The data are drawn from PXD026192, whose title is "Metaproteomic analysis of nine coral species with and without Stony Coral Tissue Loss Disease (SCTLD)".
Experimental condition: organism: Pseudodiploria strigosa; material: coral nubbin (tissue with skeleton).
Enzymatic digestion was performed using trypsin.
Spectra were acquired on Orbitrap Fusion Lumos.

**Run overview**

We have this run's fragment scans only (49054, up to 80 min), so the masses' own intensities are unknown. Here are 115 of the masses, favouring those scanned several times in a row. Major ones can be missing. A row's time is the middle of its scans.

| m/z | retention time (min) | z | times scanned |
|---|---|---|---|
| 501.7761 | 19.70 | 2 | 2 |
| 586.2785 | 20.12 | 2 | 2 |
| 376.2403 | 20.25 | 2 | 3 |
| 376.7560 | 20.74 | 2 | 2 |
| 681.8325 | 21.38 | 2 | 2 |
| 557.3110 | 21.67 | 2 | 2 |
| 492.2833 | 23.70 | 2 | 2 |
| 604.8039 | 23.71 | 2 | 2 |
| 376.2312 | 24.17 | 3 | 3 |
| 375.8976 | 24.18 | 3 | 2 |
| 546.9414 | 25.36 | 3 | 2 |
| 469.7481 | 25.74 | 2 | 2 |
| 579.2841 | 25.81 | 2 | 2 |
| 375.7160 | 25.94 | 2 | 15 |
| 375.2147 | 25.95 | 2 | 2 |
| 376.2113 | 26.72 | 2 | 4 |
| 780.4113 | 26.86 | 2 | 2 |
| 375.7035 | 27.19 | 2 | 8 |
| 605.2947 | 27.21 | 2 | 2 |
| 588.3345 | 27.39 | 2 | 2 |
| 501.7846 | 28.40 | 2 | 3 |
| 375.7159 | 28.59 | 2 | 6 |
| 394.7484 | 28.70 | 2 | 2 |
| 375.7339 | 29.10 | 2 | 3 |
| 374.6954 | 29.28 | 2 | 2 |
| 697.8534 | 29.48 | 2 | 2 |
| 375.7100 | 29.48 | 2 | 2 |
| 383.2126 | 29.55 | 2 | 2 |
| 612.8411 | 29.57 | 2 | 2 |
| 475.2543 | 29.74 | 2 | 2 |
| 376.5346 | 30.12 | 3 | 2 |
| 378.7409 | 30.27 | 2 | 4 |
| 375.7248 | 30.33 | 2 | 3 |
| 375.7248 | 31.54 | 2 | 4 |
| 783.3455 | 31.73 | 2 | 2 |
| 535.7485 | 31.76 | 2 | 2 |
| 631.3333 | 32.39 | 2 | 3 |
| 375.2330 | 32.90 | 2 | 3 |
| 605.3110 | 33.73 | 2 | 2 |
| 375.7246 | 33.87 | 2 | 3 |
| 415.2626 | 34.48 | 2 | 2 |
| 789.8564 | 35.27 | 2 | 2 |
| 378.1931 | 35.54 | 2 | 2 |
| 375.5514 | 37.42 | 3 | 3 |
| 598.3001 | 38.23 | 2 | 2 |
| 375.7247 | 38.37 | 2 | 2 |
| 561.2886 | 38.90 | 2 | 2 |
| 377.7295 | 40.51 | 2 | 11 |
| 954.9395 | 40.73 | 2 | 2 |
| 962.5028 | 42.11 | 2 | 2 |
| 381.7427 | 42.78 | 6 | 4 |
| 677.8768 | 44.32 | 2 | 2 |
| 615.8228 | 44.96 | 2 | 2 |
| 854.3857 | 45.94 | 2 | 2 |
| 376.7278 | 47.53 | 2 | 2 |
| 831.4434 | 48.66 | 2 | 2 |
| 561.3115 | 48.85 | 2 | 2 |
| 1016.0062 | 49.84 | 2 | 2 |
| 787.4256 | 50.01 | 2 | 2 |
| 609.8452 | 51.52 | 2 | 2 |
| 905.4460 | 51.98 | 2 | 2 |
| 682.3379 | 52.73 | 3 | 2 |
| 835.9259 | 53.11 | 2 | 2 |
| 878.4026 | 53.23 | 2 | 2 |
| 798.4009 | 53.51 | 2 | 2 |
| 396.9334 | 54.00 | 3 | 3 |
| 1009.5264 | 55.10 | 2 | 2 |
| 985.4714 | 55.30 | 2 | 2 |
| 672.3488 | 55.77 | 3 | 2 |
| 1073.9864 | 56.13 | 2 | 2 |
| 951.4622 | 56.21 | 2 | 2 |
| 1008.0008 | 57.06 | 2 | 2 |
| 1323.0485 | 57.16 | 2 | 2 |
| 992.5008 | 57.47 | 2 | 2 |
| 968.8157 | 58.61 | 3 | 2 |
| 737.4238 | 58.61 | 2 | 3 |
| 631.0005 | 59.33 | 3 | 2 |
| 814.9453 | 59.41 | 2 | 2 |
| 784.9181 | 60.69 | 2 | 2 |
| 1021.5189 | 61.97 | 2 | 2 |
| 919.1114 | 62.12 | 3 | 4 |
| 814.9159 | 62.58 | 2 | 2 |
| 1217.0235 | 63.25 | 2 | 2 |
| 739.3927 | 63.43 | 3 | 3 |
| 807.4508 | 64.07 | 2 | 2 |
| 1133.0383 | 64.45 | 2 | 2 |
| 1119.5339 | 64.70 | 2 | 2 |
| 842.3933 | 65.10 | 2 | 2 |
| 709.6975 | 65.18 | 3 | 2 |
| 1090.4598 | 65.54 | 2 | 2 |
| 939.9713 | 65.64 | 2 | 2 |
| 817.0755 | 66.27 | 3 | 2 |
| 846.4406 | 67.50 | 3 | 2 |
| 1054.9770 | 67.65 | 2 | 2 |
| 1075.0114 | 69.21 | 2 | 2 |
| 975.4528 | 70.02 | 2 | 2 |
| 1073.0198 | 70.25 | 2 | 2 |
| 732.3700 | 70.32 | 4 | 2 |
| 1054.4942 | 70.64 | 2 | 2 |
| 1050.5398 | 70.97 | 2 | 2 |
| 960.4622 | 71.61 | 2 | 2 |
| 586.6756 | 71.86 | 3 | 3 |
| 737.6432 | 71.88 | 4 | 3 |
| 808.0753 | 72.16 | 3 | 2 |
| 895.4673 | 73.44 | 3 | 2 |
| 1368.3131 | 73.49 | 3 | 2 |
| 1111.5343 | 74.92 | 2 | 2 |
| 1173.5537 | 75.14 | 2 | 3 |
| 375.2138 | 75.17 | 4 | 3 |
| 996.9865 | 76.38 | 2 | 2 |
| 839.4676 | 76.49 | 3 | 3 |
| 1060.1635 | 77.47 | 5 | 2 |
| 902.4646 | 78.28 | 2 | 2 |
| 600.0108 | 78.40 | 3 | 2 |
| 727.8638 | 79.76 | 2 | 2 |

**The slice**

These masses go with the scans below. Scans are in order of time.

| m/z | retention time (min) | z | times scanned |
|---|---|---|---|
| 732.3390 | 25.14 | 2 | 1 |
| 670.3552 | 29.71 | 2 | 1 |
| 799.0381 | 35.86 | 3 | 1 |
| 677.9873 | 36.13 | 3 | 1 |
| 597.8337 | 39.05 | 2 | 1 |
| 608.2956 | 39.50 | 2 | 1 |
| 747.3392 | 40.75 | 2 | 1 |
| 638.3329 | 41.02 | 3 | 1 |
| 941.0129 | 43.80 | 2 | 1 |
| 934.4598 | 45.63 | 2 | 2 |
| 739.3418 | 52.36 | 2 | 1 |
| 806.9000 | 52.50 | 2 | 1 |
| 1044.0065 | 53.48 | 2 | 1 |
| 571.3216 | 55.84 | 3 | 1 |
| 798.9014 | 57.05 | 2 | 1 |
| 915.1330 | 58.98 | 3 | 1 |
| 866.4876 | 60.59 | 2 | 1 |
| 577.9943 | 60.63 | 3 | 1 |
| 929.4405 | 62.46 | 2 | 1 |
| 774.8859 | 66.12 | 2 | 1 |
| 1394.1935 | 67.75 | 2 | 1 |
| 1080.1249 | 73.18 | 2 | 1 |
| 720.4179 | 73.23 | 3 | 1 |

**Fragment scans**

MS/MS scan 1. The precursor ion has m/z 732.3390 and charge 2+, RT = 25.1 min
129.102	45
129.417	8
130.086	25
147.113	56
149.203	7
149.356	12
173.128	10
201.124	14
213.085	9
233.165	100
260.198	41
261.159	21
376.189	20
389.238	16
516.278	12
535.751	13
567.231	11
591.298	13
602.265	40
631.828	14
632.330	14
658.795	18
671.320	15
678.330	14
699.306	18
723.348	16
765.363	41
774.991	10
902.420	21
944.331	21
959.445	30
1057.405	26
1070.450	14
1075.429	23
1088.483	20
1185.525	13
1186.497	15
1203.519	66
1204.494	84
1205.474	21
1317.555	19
Proposed peptide: FIDEGHSSSDEIK
Probability correct: 99%
Ion assignments: y1+ (147.113), y2+ (260.198), y3+ (389.238), y5+ (591.298), y6+ (678.330), y7+ (765.363), y8+ (902.420), y9+ (959.445), y10+ (1088.483), y11+ (1203.519), y11++ (602.265), y12++ (658.795), b2+ (261.159), b3+ (376.189), b6+ (699.306), b10+ (1075.429), b11+ (1204.494), b12+ (1317.555), y1-H2O+ (129.102), y1-NH3+ (130.086), y10-H2O++ (535.751), y11-H2O+ (1185.525), y11-NH3+ (1186.497), b10-H2O+ (1057.405), a2+ (233.165)

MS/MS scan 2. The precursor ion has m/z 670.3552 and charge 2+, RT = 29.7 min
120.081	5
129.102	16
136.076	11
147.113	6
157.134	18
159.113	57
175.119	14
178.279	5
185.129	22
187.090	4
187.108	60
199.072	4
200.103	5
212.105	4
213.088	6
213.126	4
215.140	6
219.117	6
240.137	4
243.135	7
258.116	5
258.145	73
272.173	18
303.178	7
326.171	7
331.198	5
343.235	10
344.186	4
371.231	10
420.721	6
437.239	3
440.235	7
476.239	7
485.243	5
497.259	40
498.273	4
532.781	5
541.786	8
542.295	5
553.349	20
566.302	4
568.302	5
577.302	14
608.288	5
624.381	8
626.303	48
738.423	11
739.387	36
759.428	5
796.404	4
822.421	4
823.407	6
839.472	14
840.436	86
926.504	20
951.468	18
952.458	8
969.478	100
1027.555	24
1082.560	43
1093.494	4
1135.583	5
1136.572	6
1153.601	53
Proposed peptide: SVALETLEGHQR
Probability correct: 99%
Ion assignments: y1+ (175.119), y2+ (303.178), y3+ (440.235), y4+ (497.259), y5+ (626.303), y6+ (739.387), y7+ (840.436), y7++ (420.721), y8+ (969.478), y8++ (485.243), y9+ (1082.560), y9++ (541.786), y10+ (1153.601), y10++ (577.302), b2+ (187.108), b3+ (258.145), b4+ (371.231), y5-H2O+ (608.288), y7-H2O+ (822.421), y7-NH3+ (823.407), y8-H2O+ (951.468), y8-NH3+ (952.458), y8-H2O++ (476.239), y9-H2O++ (532.781), y10-H2O+ (1135.583), y10-NH3+ (1136.572), y10-H2O++ (568.302), b3-H2O+ (240.137), a2+ (159.113), a4+ (343.235), internal AL-CO (157.134), internal AL (185.129), internal TL (215.140), internal LE (243.135)

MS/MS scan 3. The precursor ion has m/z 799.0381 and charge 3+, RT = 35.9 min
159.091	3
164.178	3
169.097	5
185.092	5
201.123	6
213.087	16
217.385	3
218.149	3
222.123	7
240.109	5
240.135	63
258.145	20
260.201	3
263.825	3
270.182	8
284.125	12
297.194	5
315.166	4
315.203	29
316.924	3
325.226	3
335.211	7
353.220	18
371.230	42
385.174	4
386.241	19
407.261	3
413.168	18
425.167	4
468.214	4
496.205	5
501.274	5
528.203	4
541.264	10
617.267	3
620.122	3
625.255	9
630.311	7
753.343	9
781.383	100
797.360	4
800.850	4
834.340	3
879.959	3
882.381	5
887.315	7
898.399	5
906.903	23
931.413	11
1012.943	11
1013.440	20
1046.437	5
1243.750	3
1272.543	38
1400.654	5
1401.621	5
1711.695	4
Proposed peptide: unidentified

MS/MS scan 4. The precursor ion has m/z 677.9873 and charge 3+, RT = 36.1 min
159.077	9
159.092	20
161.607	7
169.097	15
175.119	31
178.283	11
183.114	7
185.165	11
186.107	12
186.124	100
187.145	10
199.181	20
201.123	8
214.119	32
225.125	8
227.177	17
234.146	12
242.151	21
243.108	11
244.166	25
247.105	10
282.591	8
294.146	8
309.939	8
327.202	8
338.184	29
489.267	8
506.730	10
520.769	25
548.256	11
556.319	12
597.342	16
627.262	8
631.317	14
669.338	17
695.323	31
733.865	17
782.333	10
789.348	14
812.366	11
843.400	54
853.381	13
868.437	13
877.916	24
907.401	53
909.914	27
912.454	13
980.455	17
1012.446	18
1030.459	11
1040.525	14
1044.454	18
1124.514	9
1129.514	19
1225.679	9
Proposed peptide: NVLQYNQQHPDFPM[+15.9949]ER
Probability correct: 99%
Ion assignments: y1+ (175.119), y4+ (548.256), y5+ (695.323), y7+ (907.401), y8+ (1044.454), y12++ (789.348), y13++ (853.381), y14++ (909.914), b2+ (214.119), b3+ (327.202), y5-CH4SO+ (631.317), y8-CH4SO+ (980.455), y14-CH4SO++ (877.916), b7-NH3+ (843.400), a2+ (186.124), internal LQ (242.151), internal NQ (243.108)

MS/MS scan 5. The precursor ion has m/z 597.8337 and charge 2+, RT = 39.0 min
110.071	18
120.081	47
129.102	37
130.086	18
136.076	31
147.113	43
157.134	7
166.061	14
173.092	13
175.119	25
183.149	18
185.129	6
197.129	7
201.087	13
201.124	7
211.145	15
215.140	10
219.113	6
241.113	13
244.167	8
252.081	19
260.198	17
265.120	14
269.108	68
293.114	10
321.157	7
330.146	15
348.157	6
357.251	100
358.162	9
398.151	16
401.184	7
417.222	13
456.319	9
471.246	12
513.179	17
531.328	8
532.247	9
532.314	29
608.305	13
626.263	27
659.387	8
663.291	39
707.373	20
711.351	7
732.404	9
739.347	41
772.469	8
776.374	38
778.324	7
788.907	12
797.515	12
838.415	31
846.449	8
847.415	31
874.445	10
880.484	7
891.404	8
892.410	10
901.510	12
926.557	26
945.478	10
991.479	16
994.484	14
Proposed peptide: MHEDILVPLK
Probability correct: 99%
Ion assignments: y1+ (147.113), y2+ (260.198), y3+ (357.251), y4+ (456.319), y7+ (797.515), y8+ (926.557), y9++ (532.314), b2+ (269.108), b3+ (398.151), b4+ (513.179), b5+ (626.263), b6+ (739.347), b7+ (838.415), y1-H2O+ (129.102), y1-NH3+ (130.086), a2+ (241.113), a6+ (711.351), internal PL-CO (183.149), internal VP (197.129), internal PL (211.145), internal EDI (358.162), internal EDIL (471.246), imm. H (110.071)

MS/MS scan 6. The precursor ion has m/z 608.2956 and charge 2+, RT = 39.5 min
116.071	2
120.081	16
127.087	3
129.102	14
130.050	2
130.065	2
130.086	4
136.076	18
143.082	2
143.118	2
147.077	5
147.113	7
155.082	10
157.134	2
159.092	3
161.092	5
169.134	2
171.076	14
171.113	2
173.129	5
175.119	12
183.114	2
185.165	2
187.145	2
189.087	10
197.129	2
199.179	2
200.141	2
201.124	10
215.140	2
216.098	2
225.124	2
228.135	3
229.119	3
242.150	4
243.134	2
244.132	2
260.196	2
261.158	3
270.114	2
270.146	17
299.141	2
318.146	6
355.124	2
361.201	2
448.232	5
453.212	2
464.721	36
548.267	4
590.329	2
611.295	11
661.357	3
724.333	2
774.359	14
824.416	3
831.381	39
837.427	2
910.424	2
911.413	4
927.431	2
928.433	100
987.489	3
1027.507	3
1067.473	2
Proposed peptide: STVPGYYSWR
Probability correct: 99%
Ion assignments: y1+ (175.119), y2+ (361.201), y3+ (448.232), y4+ (611.295), y5+ (774.359), y6+ (831.381), y7+ (928.433), y7++ (464.721), y8+ (1027.507), b2+ (189.087), y7-H2O+ (910.424), y7-NH3+ (911.413), b2-H2O+ (171.076), b3-H2O+ (270.146), a2+ (161.092), internal PG-CO (127.087), internal PG (155.082), internal VP-CO (169.134), internal TV-CO (173.129), internal TV-H2O (183.114), internal VP (197.129), internal TV (201.124), internal PGY (318.146), imm. Y (136.076), imm. W (159.092)

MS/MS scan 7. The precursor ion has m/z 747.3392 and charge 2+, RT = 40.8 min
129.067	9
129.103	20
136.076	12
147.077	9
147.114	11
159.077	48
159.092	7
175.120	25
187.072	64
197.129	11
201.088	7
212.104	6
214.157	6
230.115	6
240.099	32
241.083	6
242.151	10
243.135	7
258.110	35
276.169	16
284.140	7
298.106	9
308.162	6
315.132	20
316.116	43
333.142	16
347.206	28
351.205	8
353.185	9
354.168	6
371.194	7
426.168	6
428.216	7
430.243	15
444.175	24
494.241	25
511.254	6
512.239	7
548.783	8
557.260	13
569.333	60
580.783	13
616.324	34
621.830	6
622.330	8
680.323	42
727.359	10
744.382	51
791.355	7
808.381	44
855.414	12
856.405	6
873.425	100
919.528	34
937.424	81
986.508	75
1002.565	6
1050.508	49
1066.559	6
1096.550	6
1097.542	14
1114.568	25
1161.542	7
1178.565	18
Proposed peptide: N[+0.9840]AEQLEQWM[+15.9949]ATR
Probability correct: 99%
Ion assignments: y1+ (175.120), y2+ (276.169), y3+ (347.206), y4+ (494.241), y5+ (680.323), y6+ (808.381), y7+ (937.424), y8+ (1050.508), y9+ (1178.565), b2+ (187.072), b3+ (316.116), b4+ (444.175), b5+ (557.260), y4-CH4SO+ (430.243), y5-CH4SO+ (616.324), y6-CH4SO+ (744.382), y6-NH3+ (791.355), y7-CH4SO+ (873.425), y8-CH4SO+ (986.508), y9-CH4SO+ (1114.568), y9-NH3+ (1161.542), y9-H2O++ (580.783), b3-H2O+ (298.106), b4-H2O+ (426.168), a2+ (159.077), internal AE (201.088), internal QL-CO (214.157), internal EQ-CO (230.115), internal EQ-H2O (240.099), internal QL (242.151), internal LE (243.135), internal EQ (258.110), internal EQL-H2O (353.185), internal EQL (371.194), imm. W (159.092)

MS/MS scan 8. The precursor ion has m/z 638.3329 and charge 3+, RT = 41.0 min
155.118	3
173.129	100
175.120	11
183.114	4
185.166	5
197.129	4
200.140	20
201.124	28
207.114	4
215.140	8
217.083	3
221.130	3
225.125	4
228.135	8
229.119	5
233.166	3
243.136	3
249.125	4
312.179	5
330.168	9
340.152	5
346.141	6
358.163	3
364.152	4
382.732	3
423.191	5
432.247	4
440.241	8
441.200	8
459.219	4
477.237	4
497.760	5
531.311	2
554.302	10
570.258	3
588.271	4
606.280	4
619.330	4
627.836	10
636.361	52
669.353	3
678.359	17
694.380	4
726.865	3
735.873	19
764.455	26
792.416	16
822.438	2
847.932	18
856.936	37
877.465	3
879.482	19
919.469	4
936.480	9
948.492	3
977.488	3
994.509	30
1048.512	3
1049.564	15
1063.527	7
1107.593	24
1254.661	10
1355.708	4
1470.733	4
Proposed peptide: TVELDTFLN[+0.9840]DKPVQHR
Probability correct: 99%
Ion assignments: y1+ (175.120), y2+ (312.179), y3+ (440.241), y5+ (636.361), y6+ (764.455), y6++ (382.732), y7+ (879.482), y8+ (994.509), y8++ (497.760), y9+ (1107.593), y9++ (554.302), y10+ (1254.661), y10++ (627.836), y11+ (1355.708), y11++ (678.359), y12+ (1470.733), y12++ (735.873), y13++ (792.416), y14++ (856.936), b2+ (201.124), b3+ (330.168), y5-NH3+ (619.330), y8-NH3+ (977.488), y11-H2O++ (669.353), y12-H2O++ (726.865), y14-H2O++ (847.932), b2-H2O+ (183.114), a2+ (173.129), internal PV (197.129), internal VQ-CO (200.140), internal EL-CO (215.140), internal DT (217.083), internal TF-CO (221.130), internal EL-H2O (225.125), internal VQ (228.135), internal VE (229.119), internal EL (243.136), internal TF (249.125), internal ELD-H2O (340.152), internal DTF-H2O (346.141), internal ELD (358.163), internal DTF (364.152), internal LDTF (477.237)

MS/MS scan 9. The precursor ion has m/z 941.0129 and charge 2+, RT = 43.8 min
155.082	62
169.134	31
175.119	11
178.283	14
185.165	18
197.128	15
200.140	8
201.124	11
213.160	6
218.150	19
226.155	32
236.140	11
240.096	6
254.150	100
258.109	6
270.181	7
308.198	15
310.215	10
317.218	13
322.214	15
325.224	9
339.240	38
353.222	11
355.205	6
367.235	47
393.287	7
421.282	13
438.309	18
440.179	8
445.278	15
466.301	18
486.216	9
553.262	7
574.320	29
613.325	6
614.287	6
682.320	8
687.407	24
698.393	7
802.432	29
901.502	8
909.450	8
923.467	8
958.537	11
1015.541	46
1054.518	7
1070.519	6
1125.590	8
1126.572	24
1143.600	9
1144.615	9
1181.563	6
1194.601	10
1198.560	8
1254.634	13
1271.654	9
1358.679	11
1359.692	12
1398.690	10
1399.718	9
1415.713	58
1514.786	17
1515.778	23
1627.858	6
Proposed peptide: GPVLVGSQQGGVDIEQVAK
Probability correct: 99%
Ion assignments: y2+ (218.150), y3+ (317.218), y4+ (445.278), y5+ (574.320), y6+ (687.407), y7+ (802.432), y8+ (901.502), y10+ (1015.541), y11+ (1143.600), y12+ (1271.654), y13+ (1358.679), y14+ (1415.713), y15+ (1514.786), y16+ (1627.858), b2+ (155.082), b3+ (254.150), b4+ (367.235), b5+ (466.301), b13+ (1194.601), y2-H2O+ (200.140), y2-NH3+ (201.124), y11-H2O+ (1125.590), y11-NH3+ (1126.572), y12-NH3+ (1254.634), y14-NH3+ (1398.690), b3-H2O+ (236.140), a3+ (226.155), a4+ (339.240), a5+ (438.309), internal PV-CO (169.134), internal VL-CO (185.165), internal PV (197.128), internal VL (213.160), internal EQ-H2O (240.096), internal EQ (258.109), internal LVG (270.181), internal PVL (310.215), internal DIEQ (486.216), y13+ 13C (1359.692), y15+ 13C (1515.778)

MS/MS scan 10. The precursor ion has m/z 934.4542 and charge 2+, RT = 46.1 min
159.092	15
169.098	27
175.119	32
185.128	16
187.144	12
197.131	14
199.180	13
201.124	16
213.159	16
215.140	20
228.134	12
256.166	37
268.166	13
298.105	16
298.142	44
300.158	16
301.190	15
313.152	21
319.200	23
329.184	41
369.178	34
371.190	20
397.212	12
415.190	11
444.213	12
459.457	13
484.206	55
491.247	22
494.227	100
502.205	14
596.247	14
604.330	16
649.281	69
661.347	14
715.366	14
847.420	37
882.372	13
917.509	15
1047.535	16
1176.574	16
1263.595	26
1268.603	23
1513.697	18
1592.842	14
Proposed peptide: AAIADYSETVNELGDTAK
Probability correct: 90%
Ion assignments: y3+ (319.200), y5+ (491.247), y6+ (604.330), y8+ (847.420), y10+ (1047.535), y11+ (1176.574), y12+ (1263.595), b3+ (256.166), y2-NH3+ (201.124), y3-H2O+ (301.190), y7-H2O+ (715.366), internal IAD (300.158), internal AIAD (371.190)

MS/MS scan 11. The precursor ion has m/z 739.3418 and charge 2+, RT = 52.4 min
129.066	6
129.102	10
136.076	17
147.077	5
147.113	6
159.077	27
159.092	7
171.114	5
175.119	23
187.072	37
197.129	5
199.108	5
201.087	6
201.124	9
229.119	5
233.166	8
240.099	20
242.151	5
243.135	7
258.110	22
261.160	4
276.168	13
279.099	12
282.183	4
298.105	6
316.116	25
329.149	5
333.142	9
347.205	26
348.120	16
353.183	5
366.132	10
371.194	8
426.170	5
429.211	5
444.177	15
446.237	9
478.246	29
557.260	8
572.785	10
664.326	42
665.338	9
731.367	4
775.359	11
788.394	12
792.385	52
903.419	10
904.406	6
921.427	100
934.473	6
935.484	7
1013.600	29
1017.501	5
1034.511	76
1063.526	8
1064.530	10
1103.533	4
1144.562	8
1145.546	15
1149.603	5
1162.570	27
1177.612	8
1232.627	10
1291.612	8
Relative to scan 7, this peptide measures about 15.99 Da lighter. The peaks in common include scan 7's b2+, b3+, b4+, b5+, y1+, y2+ and y3+. Shifted by that mass: scan 7's y4+ to 478.246, y5+ to 664.326, y6+ to 792.385, y7+ to 921.427, y8+ to 1034.511.
Proposed peptide: N[+0.9840]AEQLEQWMATR
Probability correct: 98%
Ion assignments: y1+ (175.119), y2+ (276.168), y3+ (347.205), y4+ (478.246), y5+ (664.326), y6+ (792.385), y7+ (921.427), y8+ (1034.511), y9+ (1162.570), y10+ (1291.612), b2+ (187.072), b3+ (316.116), b4+ (444.177), b5+ (557.260), y6-NH3+ (775.359), y7-H2O+ (903.419), y7-NH3+ (904.406), y9-H2O+ (1144.562), y9-NH3+ (1145.546), y9-H2O++ (572.785), b3-H2O+ (298.105), a2+ (159.077), internal AE (201.087), internal EQ-H2O (240.099), internal QL (242.151), internal LE (243.135), internal EQ (258.110), internal AEQ (329.149), internal EQL-H2O (353.183), internal EQL (371.194), imm. W (159.092)

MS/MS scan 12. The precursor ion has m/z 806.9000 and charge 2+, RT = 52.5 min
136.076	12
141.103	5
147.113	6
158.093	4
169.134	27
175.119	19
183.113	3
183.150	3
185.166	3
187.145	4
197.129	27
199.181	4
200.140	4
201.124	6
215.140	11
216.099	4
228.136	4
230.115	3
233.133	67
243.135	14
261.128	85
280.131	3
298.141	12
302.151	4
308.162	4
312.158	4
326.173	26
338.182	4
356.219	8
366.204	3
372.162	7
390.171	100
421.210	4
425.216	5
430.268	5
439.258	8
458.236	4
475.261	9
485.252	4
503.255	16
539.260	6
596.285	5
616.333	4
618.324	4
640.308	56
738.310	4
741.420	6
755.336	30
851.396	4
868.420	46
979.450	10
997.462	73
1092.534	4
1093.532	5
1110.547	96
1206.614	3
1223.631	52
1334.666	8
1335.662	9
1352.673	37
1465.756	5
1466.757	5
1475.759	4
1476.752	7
Proposed peptide: unknown

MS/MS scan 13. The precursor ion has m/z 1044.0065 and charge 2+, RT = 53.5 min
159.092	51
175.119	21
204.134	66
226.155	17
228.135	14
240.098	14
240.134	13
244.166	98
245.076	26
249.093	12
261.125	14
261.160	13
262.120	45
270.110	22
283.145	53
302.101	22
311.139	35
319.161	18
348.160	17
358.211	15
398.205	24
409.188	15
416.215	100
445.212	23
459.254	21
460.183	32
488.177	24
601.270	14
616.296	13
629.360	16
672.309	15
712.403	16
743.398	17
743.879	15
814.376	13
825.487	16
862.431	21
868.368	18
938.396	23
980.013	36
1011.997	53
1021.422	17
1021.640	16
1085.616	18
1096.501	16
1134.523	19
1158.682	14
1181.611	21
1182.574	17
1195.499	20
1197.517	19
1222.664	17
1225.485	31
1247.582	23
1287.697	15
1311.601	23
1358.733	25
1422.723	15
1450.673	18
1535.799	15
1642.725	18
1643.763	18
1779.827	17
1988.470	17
Proposed peptide: DEGWLAEHM[+15.9949]LIMALTNPK at M+2
Probability correct: 85%
Ion assignments: y2+ (244.166), y3+ (358.211), y4+ (459.254), b2+ (245.076), b3+ (302.101), b4+ (488.177), b5+ (601.270), b6+ (672.309), b8+ (938.396), b11+ (1311.601), y2-H2O+ (226.155), b10-CH4SO+ (1134.523), a4+ (460.183), imm. W (159.092)

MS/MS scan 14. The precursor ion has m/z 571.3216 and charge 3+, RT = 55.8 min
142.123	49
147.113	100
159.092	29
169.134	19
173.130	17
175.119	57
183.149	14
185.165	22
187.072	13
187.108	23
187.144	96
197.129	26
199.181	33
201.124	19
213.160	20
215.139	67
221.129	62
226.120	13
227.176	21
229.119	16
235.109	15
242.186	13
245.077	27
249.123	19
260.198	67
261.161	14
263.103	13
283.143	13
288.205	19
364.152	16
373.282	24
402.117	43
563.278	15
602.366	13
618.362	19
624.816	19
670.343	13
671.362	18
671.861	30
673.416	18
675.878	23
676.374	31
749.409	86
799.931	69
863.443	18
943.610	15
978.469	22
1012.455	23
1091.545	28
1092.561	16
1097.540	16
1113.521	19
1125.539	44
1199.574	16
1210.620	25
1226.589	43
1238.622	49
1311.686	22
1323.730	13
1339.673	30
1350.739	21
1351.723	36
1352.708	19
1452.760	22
Proposed peptide: ITFDEYGRPFIILK
Probability correct: 99%
Ion assignments: y1+ (147.113), y2+ (260.198), y3+ (373.282), y3++ (187.144), y8+ (943.610), y10++ (618.362), y11+ (1350.739), y11++ (675.878), y12++ (749.409), y13++ (799.931), b2+ (215.139), b10+ (1226.589), b11+ (1339.673), b11++ (670.343), b12+ (1452.760), y2-H2O+ (242.186), b2-H2O+ (197.129), internal TFD (364.152), y11++ 13C (676.374)

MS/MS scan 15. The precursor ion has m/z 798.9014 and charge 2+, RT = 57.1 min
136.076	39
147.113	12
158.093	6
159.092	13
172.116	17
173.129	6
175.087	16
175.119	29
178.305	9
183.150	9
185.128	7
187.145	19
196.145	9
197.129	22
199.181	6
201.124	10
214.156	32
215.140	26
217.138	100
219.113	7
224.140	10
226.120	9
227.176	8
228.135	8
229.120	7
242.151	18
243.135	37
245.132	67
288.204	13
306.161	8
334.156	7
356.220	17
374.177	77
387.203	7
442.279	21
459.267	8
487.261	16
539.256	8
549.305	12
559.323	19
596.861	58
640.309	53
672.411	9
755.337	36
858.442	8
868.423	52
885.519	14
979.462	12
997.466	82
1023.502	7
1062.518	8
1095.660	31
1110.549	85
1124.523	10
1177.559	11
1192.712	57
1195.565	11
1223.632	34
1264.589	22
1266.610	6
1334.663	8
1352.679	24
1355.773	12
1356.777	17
Proposed peptide: not identified

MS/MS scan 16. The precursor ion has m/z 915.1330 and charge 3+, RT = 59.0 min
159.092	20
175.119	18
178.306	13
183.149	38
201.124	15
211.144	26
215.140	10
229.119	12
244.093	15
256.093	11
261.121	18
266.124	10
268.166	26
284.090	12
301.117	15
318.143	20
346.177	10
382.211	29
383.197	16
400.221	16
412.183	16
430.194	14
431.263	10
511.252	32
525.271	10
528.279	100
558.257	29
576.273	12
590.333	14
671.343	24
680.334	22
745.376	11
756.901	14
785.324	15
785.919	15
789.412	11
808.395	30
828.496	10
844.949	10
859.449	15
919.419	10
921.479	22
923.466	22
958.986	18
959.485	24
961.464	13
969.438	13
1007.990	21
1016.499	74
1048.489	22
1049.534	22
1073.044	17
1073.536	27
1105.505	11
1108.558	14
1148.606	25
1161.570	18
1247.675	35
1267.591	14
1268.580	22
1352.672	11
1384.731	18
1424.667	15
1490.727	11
Proposed peptide: DLNSLHQLQVVHQGFEADLAPLGNQ
Probability correct: 99%
Ion assignments: y2+ (261.121), y3+ (318.143), y5+ (528.279), b2+ (229.119), b4+ (430.194), b6+ (680.334), b7+ (808.395), b8+ (921.479), b9+ (1049.534), b9++ (525.271), b10+ (1148.606), b11+ (1247.675), b12+ (1384.731), b13++ (756.901), b16++ (923.466), b17++ (958.986), b18++ (1016.499), b19++ (1073.044), b20++ (1108.558), y2-NH3+ (244.093), y3-NH3+ (301.117), y5-NH3+ (511.252), b4-H2O+ (412.183), b18-NH3++ (1007.990), a2+ (201.124), internal PL-CO (183.149), internal PL (211.144), internal HQ (266.124), internal PLG (268.166), internal PLGN (382.211), b17++ 13C (959.485)

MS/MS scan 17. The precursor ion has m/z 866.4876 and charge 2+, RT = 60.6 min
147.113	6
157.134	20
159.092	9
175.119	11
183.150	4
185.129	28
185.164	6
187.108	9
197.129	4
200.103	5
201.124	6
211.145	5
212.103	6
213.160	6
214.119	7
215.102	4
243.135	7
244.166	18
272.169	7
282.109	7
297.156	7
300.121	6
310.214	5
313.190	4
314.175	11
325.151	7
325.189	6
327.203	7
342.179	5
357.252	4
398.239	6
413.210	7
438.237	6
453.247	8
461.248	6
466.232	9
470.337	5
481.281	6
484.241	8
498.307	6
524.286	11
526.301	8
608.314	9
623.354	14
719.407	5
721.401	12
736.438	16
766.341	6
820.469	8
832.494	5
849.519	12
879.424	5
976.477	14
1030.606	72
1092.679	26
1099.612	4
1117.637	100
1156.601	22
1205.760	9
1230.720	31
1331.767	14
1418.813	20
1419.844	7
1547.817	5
Proposed peptide: ALESTISPIVIFATNR
Probability correct: 99%
Ion assignments: y1+ (175.119), y4+ (461.248), y5+ (608.314), y6+ (721.401), y7+ (820.469), y9+ (1030.606), y10+ (1117.637), y11+ (1230.720), y12+ (1331.767), y13+ (1418.813), b2+ (185.129), b3+ (314.175), b5-H2O+ (484.241), a2+ (157.134), internal PI-CO (183.150), internal IV-CO (185.164), internal IS (201.124), internal PI (211.145), internal IV (213.160), internal LE (243.135), internal PIV (310.214)

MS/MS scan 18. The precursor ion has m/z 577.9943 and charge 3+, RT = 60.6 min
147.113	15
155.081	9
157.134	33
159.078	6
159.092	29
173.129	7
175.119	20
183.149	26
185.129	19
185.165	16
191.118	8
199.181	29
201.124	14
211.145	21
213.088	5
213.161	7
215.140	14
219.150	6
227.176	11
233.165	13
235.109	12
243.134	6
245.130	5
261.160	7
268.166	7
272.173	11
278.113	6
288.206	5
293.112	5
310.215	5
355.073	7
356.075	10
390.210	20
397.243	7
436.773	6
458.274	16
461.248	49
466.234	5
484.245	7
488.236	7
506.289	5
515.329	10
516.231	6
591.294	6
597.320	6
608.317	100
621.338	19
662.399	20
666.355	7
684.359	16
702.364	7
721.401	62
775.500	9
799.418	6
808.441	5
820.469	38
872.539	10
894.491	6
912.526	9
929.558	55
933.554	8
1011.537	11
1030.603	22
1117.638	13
The same neutral mass as scan 17, at another charge and at about the same time. Shared peaks include scan 17's b2+, y1+, y4+, y5+, y6+, y7+, y9+ and y10+.
Proposed peptide: ALESTISPIVIFATNR
Probability correct: 99%
Ion assignments: y1+ (175.119), y3+ (390.210), y4+ (461.248), y5+ (608.317), y6+ (721.401), y7+ (820.469), y8+ (933.554), y9+ (1030.603), y10+ (1117.638), b2+ (185.129), b7+ (702.364), b8+ (799.418), y5-NH3+ (591.294), y8-H2O++ (458.274), b5-H2O+ (484.245), b6-H2O+ (597.320), b7-H2O+ (684.359), b9-H2O+ (894.491), a2+ (157.134), internal IS-CO (173.129), internal PI-CO (183.149), internal IV-CO (185.165), internal IS (201.124), internal PI (211.145), internal IV (213.161), internal TI (215.140), internal IF-CO (233.165), internal LE (243.134), internal IF (261.160), internal PIV (310.215), internal SPIV (397.243)

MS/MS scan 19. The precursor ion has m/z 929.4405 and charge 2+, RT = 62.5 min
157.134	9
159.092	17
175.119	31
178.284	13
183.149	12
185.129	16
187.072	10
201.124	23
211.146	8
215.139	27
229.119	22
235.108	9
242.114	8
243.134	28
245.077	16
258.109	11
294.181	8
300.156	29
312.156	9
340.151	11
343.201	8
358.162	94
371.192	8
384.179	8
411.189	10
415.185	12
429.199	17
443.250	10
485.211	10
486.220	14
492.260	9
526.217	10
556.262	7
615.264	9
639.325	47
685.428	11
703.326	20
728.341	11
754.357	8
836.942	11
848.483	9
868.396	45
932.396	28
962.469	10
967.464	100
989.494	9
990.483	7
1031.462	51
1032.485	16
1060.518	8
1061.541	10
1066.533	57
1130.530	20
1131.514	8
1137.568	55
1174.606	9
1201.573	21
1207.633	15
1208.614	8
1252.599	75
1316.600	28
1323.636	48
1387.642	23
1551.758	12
Proposed peptide: LEDLADAVVNDFAYM[+15.9949]R
Probability correct: 99%
Ion assignments: y1+ (175.119), y4+ (556.262), y5+ (703.326), y7+ (932.396), y8+ (1031.462), y9+ (1130.530), y10+ (1201.573), y11+ (1316.600), y12+ (1387.642), b2+ (243.134), b3+ (358.162), b7+ (728.341), y4-CH4SO+ (492.260), y5-CH4SO+ (639.325), y6-CH4SO+ (754.357), y7-CH4SO+ (868.396), y8-CH4SO+ (967.464), y9-CH4SO+ (1066.533), y10-CH4SO+ (1137.568), y11-CH4SO+ (1252.599), y12-CH4SO+ (1323.636), y14-CH4SO+ (1551.758), b3-H2O+ (340.151), a2+ (215.139), internal ADA (258.109), internal DLA (300.156), internal LADA (371.192), internal DLAD (415.185), internal EDLA (429.199)

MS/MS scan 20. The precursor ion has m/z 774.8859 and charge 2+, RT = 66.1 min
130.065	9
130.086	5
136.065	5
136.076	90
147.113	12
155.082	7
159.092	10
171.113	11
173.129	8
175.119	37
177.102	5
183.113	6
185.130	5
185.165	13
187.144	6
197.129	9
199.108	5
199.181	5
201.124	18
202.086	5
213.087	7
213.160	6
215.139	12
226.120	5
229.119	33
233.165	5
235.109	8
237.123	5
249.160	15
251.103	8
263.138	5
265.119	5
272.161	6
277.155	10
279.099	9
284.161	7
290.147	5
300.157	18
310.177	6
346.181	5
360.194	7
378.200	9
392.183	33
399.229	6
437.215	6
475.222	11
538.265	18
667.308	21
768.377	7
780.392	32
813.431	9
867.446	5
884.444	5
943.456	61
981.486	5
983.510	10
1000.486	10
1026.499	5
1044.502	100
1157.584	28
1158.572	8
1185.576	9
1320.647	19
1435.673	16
Proposed peptide: IDYLTYLETFDR
Probability correct: 99%
Ion assignments: y1+ (175.119), y2+ (290.147), y3+ (437.215), y4+ (538.265), y5+ (667.308), y6+ (780.392), y7+ (943.456), y8+ (1044.502), y9+ (1157.584), y10+ (1320.647), y11+ (1435.673), b2+ (229.119), b3+ (392.183), y8-H2O+ (1026.499), a2+ (201.124), internal LT-CO (187.144), internal LT-H2O (197.129), internal LT (215.139), internal TY-CO (237.123), internal YL-CO (249.160), internal DY-CO (251.103), internal TY (265.119), internal YL (277.155), internal DY (279.099), internal YLT-H2O (360.194), internal YLT (378.200), imm. Y (136.076)

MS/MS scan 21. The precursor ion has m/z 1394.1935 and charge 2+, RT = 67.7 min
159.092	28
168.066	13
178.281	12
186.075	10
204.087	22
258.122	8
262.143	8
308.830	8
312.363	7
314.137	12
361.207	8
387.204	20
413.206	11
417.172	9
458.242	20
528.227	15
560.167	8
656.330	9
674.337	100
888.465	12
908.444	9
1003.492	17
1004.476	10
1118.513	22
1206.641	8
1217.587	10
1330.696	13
Proposed peptide: SIWAFGPDNSGPNILVDDTLPSEVDK at M+1
Probability correct: 85%
Ion assignments: y2+ (262.143), y3+ (361.207), y6+ (674.337), y8+ (888.465), y9+ (1003.492), y10+ (1118.513), y11+ (1217.587), y12+ (1330.696), b3+ (387.204), b4+ (458.242), y6-H2O+ (656.330), internal WA (258.122), internal PSE (314.137), internal PSEV (413.206), internal PSEVD (528.227), imm. W (159.092)

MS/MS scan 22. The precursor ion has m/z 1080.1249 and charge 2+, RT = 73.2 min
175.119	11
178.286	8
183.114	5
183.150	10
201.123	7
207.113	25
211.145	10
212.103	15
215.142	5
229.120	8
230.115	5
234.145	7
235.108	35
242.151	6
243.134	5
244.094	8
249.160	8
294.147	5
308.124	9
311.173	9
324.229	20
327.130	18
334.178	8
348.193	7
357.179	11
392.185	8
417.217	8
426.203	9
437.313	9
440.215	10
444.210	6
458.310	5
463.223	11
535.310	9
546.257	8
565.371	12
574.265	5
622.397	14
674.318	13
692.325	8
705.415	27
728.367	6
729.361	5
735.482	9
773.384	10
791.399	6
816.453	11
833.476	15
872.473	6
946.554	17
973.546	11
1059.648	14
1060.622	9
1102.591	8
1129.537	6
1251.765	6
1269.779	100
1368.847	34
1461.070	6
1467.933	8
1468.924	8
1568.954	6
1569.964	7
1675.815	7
Proposed peptide: AYLDQTVVPILLQGLSTLSK
Probability correct: 99%
Ion assignments: y2+ (234.145), y5+ (535.310), y7+ (705.415), y8+ (833.476), y9+ (946.554), y10+ (1059.648), y12+ (1269.779), y13+ (1368.847), y14+ (1467.933), y15+ (1568.954), b2+ (235.108), b3+ (348.193), b4+ (463.223), b6+ (692.325), b7+ (791.399), y8-NH3+ (816.453), y12-H2O+ (1251.765), b6-H2O+ (674.318), b7-H2O+ (773.384), a2+ (207.113), internal TV-H2O (183.114), internal PI-CO (183.150), internal TV (201.123), internal PI (211.145), internal QT-H2O (212.103), internal TL (215.142), internal LD (229.120), internal QT (230.115), internal LQ (242.151), internal DQ (244.094), internal PIL (324.229), internal LDQ (357.179), internal YLD (392.185), internal PILL (437.313), internal DQTV (444.210), internal PILLQ (565.371), internal PILLQG (622.397), y14+ 13C (1468.924), y15+ 13C (1569.964)

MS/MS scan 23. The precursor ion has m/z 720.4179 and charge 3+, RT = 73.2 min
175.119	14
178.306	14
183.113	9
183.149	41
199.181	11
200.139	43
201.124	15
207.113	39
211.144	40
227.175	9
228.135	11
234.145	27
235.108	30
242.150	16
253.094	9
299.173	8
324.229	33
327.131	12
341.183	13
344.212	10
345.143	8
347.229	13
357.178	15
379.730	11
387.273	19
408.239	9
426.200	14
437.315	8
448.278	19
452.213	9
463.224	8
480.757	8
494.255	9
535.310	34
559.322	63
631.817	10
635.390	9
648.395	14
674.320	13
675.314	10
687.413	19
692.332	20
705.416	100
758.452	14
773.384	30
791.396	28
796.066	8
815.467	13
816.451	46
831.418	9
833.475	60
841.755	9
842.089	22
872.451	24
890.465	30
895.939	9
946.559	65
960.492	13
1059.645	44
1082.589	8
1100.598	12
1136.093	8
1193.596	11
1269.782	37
Same neutral mass as scan 22, at another charge and at about the same time. The peaks in common include scan 22's b7+, y2+, y5+, y7+, y8+, y9+, y10+ and y12+.
Proposed peptide: AYLDQTVVPILLQGLSTLSK
Probability correct: 99%
Ion assignments: y2+ (234.145), y3+ (347.229), y4+ (448.278), y5+ (535.310), y6+ (648.395), y7+ (705.416), y8+ (833.475), y9+ (946.559), y10+ (1059.645), y12+ (1269.782), y12++ (635.390), b2+ (235.108), b4+ (463.224), b6+ (692.332), b7+ (791.396), b8+ (890.465), b10+ (1100.598), y8-H2O+ (815.467), y8-NH3+ (816.451), y8-H2O++ (408.239), b6-H2O+ (674.320), b7-H2O+ (773.384), b8-H2O+ (872.451), b10-H2O+ (1082.589), a2+ (207.113), internal TV-H2O (183.113), internal PI-CO (183.149), internal IL-CO (199.181), internal TV (201.124), internal PI (211.144), internal IL (227.175), internal LQ (242.150), internal LQG (299.173), internal PIL (324.229), internal DQT-H2O (327.131), internal DQT (345.143), internal PILL (437.315)
Probable co-eluting peptide: NLEHDIQALRDQLDEESDAKGDVLR (4+), giving y1+ (175.119), b2+ (228.135), b3+ (357.178), y3+ (387.273), y5+ (559.322), y6+ (687.413), y7+ (758.452)

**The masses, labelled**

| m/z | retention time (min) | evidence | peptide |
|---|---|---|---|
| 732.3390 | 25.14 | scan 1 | FIDEGHSSSDEIK |
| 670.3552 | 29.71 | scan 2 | SVALETLEGHQR |
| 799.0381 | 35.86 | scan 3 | unknown |
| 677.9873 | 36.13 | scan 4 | NVLQYNQQHPDFPM[+15.9949]ER |
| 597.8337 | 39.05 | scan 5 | MHEDILVPLK |
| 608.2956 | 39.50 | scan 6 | STVPGYYSWR |
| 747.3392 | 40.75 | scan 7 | N[+0.9840]AEQLEQWM[+15.9949]ATR |
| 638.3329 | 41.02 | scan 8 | TVELDTFLN[+0.9840]DKPVQHR |
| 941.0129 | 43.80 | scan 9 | GPVLVGSQQGGVDIEQVAK |
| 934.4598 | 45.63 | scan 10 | AAIADYSETVNELGDTAK |
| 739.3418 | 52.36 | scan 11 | N[+0.9840]AEQLEQWMATR |
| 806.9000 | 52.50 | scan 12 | unknown |
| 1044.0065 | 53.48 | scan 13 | DEGWLAEHM[+15.9949]LIMALTNPK at M+2 |
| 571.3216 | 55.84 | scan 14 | ITFDEYGRPFIILK |
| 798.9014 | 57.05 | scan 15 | unknown |
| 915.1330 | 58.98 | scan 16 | DLNSLHQLQVVHQGFEADLAPLGNQ |
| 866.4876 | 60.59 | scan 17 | ALESTISPIVIFATNR |
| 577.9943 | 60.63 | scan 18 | ALESTISPIVIFATNR |
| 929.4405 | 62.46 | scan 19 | LEDLADAVVNDFAYM[+15.9949]R |
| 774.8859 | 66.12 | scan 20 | IDYLTYLETFDR |
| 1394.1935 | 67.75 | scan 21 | SIWAFGPDNSGPNILVDDTLPSEVDK at M+1 |
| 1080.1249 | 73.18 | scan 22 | AYLDQTVVPILLQGLSTLSK |
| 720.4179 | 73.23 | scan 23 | AYLDQTVVPILLQGLSTLSK |